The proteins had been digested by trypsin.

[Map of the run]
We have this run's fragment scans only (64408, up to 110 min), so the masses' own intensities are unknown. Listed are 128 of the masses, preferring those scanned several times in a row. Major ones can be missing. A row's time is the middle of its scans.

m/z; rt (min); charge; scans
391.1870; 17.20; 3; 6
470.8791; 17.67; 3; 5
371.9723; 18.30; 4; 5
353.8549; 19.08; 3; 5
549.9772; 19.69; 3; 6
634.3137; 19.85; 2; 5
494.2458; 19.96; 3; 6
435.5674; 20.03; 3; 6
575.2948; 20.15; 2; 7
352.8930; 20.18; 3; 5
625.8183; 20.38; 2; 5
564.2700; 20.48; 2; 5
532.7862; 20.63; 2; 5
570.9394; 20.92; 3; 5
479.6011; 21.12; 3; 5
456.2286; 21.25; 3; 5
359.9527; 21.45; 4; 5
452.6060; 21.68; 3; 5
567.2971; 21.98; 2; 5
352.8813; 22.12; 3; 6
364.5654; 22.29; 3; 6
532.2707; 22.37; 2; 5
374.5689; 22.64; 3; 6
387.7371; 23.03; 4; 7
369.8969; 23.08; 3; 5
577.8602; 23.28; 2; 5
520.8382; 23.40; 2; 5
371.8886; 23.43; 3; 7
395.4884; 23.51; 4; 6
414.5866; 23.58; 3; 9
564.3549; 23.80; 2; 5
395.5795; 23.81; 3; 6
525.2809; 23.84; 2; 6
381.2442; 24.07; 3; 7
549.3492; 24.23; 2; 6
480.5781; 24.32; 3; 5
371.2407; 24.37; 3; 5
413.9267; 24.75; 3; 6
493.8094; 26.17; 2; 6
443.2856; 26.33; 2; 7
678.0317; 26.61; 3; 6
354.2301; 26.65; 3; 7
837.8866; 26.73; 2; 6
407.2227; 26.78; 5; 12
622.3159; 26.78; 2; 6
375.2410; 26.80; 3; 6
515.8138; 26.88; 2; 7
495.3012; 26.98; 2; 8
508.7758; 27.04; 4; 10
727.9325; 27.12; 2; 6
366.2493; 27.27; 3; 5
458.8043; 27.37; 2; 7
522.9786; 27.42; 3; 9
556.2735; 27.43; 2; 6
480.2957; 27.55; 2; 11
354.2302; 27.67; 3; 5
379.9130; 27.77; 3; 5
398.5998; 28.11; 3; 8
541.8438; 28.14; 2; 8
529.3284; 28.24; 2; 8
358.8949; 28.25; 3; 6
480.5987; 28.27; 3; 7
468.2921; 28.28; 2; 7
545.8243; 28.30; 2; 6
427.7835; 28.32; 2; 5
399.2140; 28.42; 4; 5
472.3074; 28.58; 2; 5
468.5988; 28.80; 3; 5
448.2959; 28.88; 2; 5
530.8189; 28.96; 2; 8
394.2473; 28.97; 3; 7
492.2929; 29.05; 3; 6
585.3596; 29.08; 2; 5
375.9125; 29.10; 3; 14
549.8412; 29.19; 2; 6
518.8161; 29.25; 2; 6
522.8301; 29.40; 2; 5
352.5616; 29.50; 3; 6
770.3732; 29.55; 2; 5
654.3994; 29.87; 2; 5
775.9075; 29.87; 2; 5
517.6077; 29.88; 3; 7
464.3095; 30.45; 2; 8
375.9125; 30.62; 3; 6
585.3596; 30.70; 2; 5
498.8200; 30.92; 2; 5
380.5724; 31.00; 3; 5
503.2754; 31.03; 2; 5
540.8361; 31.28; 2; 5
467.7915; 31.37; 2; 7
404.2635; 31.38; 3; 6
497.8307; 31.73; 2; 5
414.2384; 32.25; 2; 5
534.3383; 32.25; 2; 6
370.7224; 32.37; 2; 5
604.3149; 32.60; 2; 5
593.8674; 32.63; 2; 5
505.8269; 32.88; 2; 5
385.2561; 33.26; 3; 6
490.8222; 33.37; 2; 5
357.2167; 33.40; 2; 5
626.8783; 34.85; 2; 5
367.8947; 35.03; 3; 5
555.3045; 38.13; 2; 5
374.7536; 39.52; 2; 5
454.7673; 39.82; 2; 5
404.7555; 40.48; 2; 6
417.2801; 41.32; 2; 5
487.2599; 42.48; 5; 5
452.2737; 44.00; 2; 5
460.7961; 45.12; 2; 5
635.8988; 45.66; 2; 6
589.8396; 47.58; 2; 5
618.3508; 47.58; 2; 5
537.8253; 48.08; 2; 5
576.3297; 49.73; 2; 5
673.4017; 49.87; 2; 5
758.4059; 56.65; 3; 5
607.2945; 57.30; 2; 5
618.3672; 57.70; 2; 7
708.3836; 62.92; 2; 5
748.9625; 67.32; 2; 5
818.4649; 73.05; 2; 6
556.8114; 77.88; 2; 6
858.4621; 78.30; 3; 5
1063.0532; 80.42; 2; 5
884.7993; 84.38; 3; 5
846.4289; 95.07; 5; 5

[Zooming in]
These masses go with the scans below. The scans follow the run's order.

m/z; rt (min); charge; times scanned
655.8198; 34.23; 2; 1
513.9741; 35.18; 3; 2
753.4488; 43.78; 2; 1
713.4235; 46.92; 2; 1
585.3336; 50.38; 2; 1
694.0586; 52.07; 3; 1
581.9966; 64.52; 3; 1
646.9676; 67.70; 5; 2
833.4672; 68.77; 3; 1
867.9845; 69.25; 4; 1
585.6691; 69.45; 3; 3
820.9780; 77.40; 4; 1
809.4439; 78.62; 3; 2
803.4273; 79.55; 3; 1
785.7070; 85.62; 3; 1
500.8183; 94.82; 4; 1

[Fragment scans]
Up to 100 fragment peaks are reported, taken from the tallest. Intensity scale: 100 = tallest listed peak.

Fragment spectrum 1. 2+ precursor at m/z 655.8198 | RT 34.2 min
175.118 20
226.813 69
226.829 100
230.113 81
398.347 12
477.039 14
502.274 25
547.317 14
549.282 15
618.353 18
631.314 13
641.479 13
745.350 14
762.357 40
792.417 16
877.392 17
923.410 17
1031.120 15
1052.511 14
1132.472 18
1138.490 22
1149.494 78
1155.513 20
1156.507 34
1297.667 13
Annotation:
y1 175.118
y4 502.274
b2 549.282
y5 631.314
y6 762.357
y7 877.392
b5 923.410
Best candidate: (tmtpro)-EDMENVNR (95%)

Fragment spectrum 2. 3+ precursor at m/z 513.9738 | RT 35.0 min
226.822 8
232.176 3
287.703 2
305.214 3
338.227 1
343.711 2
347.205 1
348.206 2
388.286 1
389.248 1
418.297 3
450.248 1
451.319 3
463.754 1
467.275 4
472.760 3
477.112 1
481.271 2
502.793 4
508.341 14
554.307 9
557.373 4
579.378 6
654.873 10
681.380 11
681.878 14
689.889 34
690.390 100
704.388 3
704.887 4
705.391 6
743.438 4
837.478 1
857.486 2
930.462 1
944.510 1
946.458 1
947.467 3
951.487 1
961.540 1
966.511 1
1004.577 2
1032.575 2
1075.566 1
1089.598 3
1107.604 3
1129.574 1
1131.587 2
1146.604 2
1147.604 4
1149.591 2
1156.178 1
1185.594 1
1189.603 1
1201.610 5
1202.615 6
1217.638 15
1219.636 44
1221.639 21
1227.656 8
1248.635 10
Annotation:
b2²⁺ 287.703
cleaved tag 305.214
b3-NH3²⁺ 343.711
b1 418.297
y1 451.319
b6-NH3²⁺ 472.760
b6²⁺ 481.271
y2 508.341
b2-NH3 557.373
y3 579.378
b4-NH3 743.438
y6 837.478
b5-NH3 857.486
b6-NH3 944.510
b6 961.540
y7 966.511
a7 1004.577
b7 1032.575
b8 1089.598
Best candidate: (tmtpro)-LREGNSAGK(tmtpro) (90%)

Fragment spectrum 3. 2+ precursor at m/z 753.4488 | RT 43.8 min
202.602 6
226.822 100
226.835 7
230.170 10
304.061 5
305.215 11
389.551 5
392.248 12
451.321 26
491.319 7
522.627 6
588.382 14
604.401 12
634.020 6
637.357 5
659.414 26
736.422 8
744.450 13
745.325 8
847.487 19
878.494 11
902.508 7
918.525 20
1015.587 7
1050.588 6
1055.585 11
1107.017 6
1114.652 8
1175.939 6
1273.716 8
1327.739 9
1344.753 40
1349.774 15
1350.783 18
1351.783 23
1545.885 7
Annotation:
cleaved tag 305.215
b1 392.248
y1 451.321
b2 491.319
y2 588.382
b3 604.401
y3 659.414
p-H2O²⁺ 744.450
b5 847.487
y5 902.508
b6 918.525
y6 1015.587
b7 1055.585
y7 1114.652
Best candidate: (tmtpro)-SVIQDAHK(tmtpro) (99%)

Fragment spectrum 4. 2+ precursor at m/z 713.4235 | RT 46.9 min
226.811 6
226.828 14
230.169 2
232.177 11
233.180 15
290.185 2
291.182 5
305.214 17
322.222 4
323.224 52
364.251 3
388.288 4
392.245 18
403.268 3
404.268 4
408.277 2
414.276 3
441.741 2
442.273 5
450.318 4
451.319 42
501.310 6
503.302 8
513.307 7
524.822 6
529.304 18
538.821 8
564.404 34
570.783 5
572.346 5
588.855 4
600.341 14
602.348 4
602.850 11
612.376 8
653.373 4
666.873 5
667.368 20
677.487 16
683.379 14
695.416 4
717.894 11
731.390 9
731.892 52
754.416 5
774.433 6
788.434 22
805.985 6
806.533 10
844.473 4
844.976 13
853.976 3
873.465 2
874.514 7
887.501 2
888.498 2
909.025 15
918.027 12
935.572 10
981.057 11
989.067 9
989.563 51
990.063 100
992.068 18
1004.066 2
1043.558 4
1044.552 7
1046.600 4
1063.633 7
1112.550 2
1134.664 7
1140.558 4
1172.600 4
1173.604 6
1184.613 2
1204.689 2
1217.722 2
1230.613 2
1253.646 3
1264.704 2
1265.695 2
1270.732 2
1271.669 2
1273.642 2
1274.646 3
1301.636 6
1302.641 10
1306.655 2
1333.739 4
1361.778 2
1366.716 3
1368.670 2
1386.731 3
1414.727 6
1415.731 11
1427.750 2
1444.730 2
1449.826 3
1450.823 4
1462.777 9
Annotation: -
Best candidate: not identified

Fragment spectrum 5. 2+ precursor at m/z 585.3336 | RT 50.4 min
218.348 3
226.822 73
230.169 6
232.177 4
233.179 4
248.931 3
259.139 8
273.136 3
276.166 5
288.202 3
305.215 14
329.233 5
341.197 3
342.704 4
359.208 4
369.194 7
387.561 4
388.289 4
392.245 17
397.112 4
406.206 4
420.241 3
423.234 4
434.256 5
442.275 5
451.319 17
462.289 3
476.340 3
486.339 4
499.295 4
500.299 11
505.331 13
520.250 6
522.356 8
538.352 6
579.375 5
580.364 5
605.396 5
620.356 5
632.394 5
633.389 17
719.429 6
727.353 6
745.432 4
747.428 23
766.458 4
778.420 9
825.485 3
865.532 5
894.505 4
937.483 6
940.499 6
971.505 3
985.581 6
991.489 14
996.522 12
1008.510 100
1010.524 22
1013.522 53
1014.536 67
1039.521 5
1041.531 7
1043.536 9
Annotation:
y2-NH3 259.139
y2 276.166
cleaved tag 305.215
b1 392.245
y3-NH3 406.206
y3 423.234
b2 505.331
y4-NH3 520.250
a3 605.396
b3 633.389
b4 747.428
y6 778.420
b5 894.505
Best candidate: (tmtpro)-SLQNFTR (98%)

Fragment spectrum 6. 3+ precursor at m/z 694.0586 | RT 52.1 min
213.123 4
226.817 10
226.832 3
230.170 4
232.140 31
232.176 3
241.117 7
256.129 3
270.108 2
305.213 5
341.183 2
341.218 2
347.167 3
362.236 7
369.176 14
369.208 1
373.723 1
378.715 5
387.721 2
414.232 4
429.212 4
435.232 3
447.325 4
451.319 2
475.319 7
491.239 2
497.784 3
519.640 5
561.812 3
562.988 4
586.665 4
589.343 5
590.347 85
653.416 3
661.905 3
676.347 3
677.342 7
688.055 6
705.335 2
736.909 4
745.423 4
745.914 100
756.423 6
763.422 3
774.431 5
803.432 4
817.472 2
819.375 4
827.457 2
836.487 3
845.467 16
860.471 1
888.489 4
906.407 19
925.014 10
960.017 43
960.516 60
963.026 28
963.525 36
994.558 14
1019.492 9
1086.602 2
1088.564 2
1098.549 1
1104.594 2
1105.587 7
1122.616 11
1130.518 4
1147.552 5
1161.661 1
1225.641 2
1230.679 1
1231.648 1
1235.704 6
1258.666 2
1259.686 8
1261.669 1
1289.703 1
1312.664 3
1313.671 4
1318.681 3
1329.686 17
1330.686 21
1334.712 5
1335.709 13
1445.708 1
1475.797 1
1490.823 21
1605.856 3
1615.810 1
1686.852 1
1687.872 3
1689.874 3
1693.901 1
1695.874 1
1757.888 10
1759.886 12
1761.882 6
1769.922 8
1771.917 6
Annotation:
y2 232.140
internal PSA 256.129
cleaved tag 305.213
y3 347.167
b1 362.236
a2 447.325
b2 475.319
y7²⁺ 497.784
y8²⁺ 561.812
b3 590.347
p-H2O³⁺ 688.055
y12-H2O²⁺ 736.909
y12²⁺ 745.914
b5-H2O 756.423
b5 774.431
y13²⁺ 803.432
a6 817.472
b6-H2O 827.457
y5 836.487
b6 845.467
b13²⁺ 925.014
y7 994.558
b8 1086.602
y8-NH3 1105.587
y8 1122.616
y9 1235.704
y10-NH3 1289.703
y12 1490.823
y13 1605.856
Best candidate: (tmtpro)-GLDPSAIQGTGK(tmtpro)DGR (99%)

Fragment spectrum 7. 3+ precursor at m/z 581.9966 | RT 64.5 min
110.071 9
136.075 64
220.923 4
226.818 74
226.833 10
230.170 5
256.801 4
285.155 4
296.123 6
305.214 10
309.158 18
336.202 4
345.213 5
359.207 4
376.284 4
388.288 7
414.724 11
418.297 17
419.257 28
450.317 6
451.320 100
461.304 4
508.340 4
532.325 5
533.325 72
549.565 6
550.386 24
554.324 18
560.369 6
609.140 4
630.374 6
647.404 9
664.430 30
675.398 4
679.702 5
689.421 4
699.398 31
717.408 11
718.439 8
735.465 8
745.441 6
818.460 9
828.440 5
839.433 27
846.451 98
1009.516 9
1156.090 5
Annotation:
imm. Y 136.075
internal ANV 285.155
cleaved tag 305.214
b1 418.297
y1 451.320
b2 533.325
y2 550.386
b3 630.374
y3-NH3 647.404
y3 664.430
b4-H2O 699.398
b4 717.408
y4-NH3 718.439
y4 735.465
a5 818.460
b5-H2O 828.440
b5 846.451
b6 1009.516
Best candidate: (tmtpro)-LDPSEYANVK(tmtpro) (99%)

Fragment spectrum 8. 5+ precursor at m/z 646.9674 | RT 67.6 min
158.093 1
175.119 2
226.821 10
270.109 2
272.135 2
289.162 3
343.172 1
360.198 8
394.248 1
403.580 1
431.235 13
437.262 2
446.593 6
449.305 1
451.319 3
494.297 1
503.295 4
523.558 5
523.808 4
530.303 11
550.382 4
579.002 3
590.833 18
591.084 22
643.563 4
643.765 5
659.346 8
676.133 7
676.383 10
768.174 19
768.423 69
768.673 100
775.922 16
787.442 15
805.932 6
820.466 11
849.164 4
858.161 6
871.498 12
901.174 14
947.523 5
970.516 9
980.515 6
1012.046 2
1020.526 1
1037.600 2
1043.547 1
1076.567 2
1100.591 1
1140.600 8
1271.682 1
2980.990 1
Annotation:
y1-NH3 158.093
y1 175.119
internal PGD 270.109
y3-NH3 272.135
y3 289.162
y4-NH3 343.172
y4 360.198
b5³⁺ 403.580
y5 431.235
b6³⁺ 446.593
b8³⁺ 503.295
y6 530.303
b10³⁺ 579.002
p-NH3⁵⁺ 643.563
p-NH3⁵⁺ iso1 643.765
y7 659.346
b16³⁺ 787.442
y16²⁺ 805.932
b17³⁺ 820.466
b18³⁺ 858.161
y9 871.498
b19³⁺ 901.174
y19²⁺ 947.523
y20²⁺ 1012.046
b13-NH3²⁺ 1037.600
y11 1043.547
y21²⁺ 1076.567
y12 1140.600
Best candidate: (tmtpro)-K(tmtpro)GEREEVAINSLRPGDVIEVAAGGR (99%)

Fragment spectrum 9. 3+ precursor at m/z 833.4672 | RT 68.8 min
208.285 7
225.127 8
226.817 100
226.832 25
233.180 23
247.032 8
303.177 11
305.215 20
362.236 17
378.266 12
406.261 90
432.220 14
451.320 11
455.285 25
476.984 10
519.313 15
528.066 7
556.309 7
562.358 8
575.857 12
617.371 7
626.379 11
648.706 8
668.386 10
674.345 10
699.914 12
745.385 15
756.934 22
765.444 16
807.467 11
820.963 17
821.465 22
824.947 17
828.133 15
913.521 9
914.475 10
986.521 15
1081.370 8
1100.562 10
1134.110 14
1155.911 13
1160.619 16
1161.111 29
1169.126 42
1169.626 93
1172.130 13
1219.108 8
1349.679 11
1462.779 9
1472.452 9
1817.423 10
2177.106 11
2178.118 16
Annotation:
y3 303.177
cleaved tag 305.215
b1 362.236
y4 432.220
b3²⁺ 455.285
b4²⁺ 519.313
b5²⁺ 575.857
b6-H2O²⁺ 617.371
b6²⁺ 626.379
y6 674.345
b7²⁺ 699.914
y7 745.385
b8²⁺ 756.934
b9²⁺ 820.963
b9²⁺ iso1 821.465
y9 986.521
y10 1100.562
Best candidate: (tmtpro)-GK(tmtpro)N(deam)QLTFNQIALEEAGR (95%)

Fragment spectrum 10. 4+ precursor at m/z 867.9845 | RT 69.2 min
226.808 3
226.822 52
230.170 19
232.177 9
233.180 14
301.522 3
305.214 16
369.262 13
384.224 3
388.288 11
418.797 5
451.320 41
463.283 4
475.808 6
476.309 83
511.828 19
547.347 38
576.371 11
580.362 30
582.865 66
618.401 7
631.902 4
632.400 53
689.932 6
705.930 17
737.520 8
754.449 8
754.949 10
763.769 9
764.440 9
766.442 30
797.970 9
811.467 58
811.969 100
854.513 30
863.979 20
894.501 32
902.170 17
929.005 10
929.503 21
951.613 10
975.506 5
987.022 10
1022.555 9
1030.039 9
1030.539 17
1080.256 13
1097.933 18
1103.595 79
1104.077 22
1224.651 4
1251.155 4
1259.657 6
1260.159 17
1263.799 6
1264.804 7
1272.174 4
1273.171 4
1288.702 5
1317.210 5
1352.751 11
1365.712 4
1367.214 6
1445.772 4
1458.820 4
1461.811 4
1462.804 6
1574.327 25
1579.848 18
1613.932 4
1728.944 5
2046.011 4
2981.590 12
Annotation:
cleaved tag 305.214
b1²⁺ 369.262
b2²⁺ 418.797
y1 451.320
b3²⁺ 476.309
b4²⁺ 511.828
b5²⁺ 547.347
y2 580.362
b6²⁺ 582.865
b7²⁺ 632.400
b8²⁺ 705.930
b1 737.520
b13³⁺ 763.769
y3 766.442
y5 894.501
b12²⁺ 929.005
b3 951.613
y6 1022.555
y13²⁺ 1030.039
y13²⁺ iso1 1030.539
y18-NH3²⁺ 1251.155
y18²⁺ 1259.657
y18²⁺ iso1 1260.159
b7 1263.799
b7 iso1 1264.804
Best candidate: (tmtpro)-K(tmtpro)VDAAAVFSDDEK(tmtpro)GTQGAWEK(tmtpro) (99%)

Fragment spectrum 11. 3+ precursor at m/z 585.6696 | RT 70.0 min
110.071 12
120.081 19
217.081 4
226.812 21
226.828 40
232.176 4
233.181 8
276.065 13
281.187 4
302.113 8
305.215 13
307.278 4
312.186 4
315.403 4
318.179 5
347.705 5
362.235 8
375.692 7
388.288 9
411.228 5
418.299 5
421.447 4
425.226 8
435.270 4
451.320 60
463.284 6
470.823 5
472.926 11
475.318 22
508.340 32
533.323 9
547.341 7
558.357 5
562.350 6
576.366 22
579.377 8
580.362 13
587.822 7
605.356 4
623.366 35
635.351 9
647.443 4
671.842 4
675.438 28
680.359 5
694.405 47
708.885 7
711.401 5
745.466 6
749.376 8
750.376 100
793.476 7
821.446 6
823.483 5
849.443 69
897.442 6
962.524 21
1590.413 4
Annotation:
internal C(cam)D 276.065
cleaved tag 305.215
y3²⁺ 312.186
y4²⁺ 347.705
b1 362.235
y1 451.320
b2 475.318
y2 508.340
y3-H2O 605.356
y3 623.366
b3 635.351
y4 694.405
b4 750.376
y5 793.476
a5 821.446
b5 849.443
b6 962.524
Best candidate: (tmtpro)-GIC(cam)DVLVAN(deam)GK(tmtpro) (99%)

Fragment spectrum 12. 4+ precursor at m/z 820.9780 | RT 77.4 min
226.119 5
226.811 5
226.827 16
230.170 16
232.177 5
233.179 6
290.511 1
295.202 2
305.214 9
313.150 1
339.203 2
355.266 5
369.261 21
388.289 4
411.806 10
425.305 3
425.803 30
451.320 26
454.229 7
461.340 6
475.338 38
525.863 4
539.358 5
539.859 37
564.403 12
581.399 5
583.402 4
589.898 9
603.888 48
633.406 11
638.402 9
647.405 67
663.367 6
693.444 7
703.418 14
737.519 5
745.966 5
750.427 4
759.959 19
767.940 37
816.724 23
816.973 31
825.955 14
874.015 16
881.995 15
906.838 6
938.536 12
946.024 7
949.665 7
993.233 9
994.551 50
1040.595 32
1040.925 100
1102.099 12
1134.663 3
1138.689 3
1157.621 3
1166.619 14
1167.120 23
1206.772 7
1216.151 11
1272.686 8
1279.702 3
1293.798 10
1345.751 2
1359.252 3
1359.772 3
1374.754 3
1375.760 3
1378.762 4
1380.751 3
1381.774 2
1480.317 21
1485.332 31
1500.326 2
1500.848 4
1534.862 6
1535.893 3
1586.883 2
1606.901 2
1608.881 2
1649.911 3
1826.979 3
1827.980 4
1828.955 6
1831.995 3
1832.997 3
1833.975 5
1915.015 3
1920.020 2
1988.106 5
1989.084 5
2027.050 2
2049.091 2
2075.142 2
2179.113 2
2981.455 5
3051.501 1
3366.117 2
Annotation:
internal PQ 226.119
cleaved tag 305.214
internal QSP 313.150
internal PQL 339.203
b1²⁺ 369.261
b2²⁺ 425.803
y1 451.320
internal PQLD 454.229
b3²⁺ 475.338
b4²⁺ 539.859
y2 564.403
b5²⁺ 603.888
b6-H2O²⁺ 638.402
b6²⁺ 647.405
y14³⁺ 663.367
y3 693.444
y9²⁺ 703.418
b1 737.519
b8²⁺ 759.959
y10²⁺ 767.940
p-NH3⁴⁺ 816.724
p-NH3⁴⁺ iso1 816.973
b10²⁺ 874.015
y12²⁺ 881.995
b11²⁺ 938.536
y13²⁺ 946.024
b3 949.665
y14²⁺ 994.551
y16²⁺ 1102.099
y17-H2O²⁺ 1157.621
y17²⁺ 1166.619
y17²⁺ iso1 1167.120
b5 1206.772
y18²⁺ 1216.151
y19²⁺ 1272.686
b6 1293.798
b18²⁺ 1359.252
y10 1534.862
y11 1649.911
y14 1988.106
y15 2075.142
Best candidate: (tmtpro)-K(tmtpro)IVEQSPQLDELNSLREEIK(tmtpro) (99%)

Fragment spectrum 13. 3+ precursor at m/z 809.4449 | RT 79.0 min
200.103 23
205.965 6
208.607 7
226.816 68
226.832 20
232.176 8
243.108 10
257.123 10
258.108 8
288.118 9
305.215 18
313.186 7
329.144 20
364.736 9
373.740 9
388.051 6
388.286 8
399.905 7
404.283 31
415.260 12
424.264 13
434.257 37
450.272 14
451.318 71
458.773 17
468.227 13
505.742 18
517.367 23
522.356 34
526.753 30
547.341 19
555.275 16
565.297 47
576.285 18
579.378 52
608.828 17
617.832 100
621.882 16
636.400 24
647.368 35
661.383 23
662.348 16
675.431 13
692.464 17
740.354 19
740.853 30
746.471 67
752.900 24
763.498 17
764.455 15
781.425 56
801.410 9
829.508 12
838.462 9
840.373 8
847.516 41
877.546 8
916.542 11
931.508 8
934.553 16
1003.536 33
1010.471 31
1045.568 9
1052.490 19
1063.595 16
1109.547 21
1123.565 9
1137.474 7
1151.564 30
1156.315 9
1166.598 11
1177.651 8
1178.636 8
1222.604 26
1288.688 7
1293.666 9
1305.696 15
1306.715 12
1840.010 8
Annotation:
cleaved tag 305.215
b1 434.257
y1 451.318
y2 522.356
y3 636.400
y4 764.455
b5 840.373
y5 877.546
b7 1010.471
b8 1109.547
b10 1293.666
Best candidate: (tmtpro)-EM(ox)N(deam)GSLGVLAQQLQNAK(tmtpro) (95%)

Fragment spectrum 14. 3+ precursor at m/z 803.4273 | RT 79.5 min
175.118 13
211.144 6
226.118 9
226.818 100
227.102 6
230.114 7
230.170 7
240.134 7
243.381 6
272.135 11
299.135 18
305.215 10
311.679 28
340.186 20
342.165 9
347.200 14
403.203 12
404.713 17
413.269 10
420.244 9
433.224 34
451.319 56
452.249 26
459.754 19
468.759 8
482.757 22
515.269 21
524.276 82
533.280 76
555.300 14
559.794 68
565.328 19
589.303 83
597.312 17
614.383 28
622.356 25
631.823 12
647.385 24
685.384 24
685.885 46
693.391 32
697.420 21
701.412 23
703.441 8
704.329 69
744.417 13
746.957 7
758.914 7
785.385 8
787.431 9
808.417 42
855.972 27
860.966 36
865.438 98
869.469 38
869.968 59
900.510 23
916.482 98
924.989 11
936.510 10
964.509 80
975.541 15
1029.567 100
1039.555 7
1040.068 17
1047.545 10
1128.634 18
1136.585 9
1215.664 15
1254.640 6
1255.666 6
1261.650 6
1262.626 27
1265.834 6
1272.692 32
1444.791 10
Annotation:
y1 175.118
internal TAG 230.114
y2-NH3 272.135
cleaved tag 305.215
y3 403.203
b1 452.249
b2 565.328
y5 589.303
b3 622.356
b4 693.391
y6 704.329
b5-CH4SO 744.417
y7-H2O 785.385
b5 808.417
b6 865.438
b7-CH4SO 900.510
y8 916.482
a7 936.510
b7 964.509
y9 1029.567
b8-H2O 1047.545
y10 1128.634
b9 1136.585
y11 1215.664
y12-NH3 1255.666
b11-H2O 1262.626
y12 1272.692
Best candidate: (tmtpro)-M(ox)LGADGVTAGSVLLVDSVNNR (99%)

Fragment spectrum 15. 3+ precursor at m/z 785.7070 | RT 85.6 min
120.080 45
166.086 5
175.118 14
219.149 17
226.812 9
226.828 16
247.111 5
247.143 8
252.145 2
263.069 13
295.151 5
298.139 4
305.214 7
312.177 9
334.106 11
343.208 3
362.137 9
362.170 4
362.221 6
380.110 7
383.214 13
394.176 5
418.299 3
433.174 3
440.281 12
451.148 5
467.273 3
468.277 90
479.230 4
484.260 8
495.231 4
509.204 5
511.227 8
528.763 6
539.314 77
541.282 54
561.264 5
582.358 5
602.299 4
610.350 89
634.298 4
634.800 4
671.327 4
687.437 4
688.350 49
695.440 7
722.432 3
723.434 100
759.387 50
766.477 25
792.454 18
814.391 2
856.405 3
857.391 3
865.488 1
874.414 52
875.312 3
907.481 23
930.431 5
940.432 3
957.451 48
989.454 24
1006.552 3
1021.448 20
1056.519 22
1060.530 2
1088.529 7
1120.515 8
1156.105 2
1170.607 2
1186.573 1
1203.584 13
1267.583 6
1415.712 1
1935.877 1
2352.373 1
Annotation:
imm. F 120.080
y1 175.118
internal VF-CO 219.149
internal VM(ox) 247.111
internal VF 247.143
internal M(ox)D 263.069
y2-NH3 295.151
cleaved tag 305.214
y2 312.177
internal M(ox)DA 334.106
internal VM(ox)D 362.137
internal DVF 362.170
internal LC(triox)D 380.110
y3 383.214
internal FVM(ox) 394.176
internal VM(ox)DA 433.174
a1 440.281
internal ALC(triox)D 451.148
b1 468.277
y9-CH4SO²⁺ 479.230
y4 484.260
internal FVM(ox)D 509.204
y9²⁺ 511.227
b2 539.314
y5 541.282
a3 582.358
y11-CH4SO²⁺ 602.299
b3 610.350
y11²⁺ 634.298
y11²⁺ iso1 634.800
y6-NH3 671.327
y6 688.350
a4 695.440
b4 723.434
y7 759.387
y8-NH3 857.391
y9-CH4SO 957.451
b6 989.454
y9 1021.448
y10-CH4SO 1056.519
a7 1060.530
b7 1088.529
y10 1120.515
y11-CH4SO 1203.584
y11 1267.583
Best candidate: (tmtpro)-YAALC(triox)DVFVM(ox)DAFGTAHR (90%)

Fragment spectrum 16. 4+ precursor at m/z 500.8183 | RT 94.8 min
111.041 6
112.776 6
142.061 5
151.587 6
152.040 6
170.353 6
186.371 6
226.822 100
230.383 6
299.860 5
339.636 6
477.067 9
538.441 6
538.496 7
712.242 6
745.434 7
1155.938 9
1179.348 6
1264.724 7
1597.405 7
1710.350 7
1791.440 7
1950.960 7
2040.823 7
Annotation: -
Best candidate: unassigned

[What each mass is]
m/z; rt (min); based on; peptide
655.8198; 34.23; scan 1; (tmtpro)-EDMENVNR
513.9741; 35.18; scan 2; (tmtpro)-LREGNSAGK(tmtpro)
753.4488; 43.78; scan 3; (tmtpro)-SVIQDAHK(tmtpro)
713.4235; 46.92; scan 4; unlabelled
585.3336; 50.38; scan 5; (tmtpro)-SLQNFTR
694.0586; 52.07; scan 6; (tmtpro)-GLDPSAIQGTGK(tmtpro)DGR
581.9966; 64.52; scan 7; (tmtpro)-LDPSEYANVK(tmtpro)
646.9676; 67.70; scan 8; (tmtpro)-K(tmtpro)GEREEVAINSLRPGDVIEVAAGGR
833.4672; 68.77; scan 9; (tmtpro)-GK(tmtpro)N(deam)QLTFNQIALEEAGR
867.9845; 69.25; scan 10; (tmtpro)-K(tmtpro)VDAAAVFSDDEK(tmtpro)GTQGAWEK(tmtpro)
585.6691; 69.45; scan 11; (tmtpro)-GIC(cam)DVLVAN(deam)GK(tmtpro)
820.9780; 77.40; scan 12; (tmtpro)-K(tmtpro)IVEQSPQLDELNSLREEIK(tmtpro)
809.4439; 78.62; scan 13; (tmtpro)-EM(ox)N(deam)GSLGVLAQQLQNAK(tmtpro)
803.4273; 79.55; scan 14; (tmtpro)-M(ox)LGADGVTAGSVLLVDSVNNR
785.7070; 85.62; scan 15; (tmtpro)-YAALC(triox)DVFVM(ox)DAFGTAHR
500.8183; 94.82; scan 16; unlabelled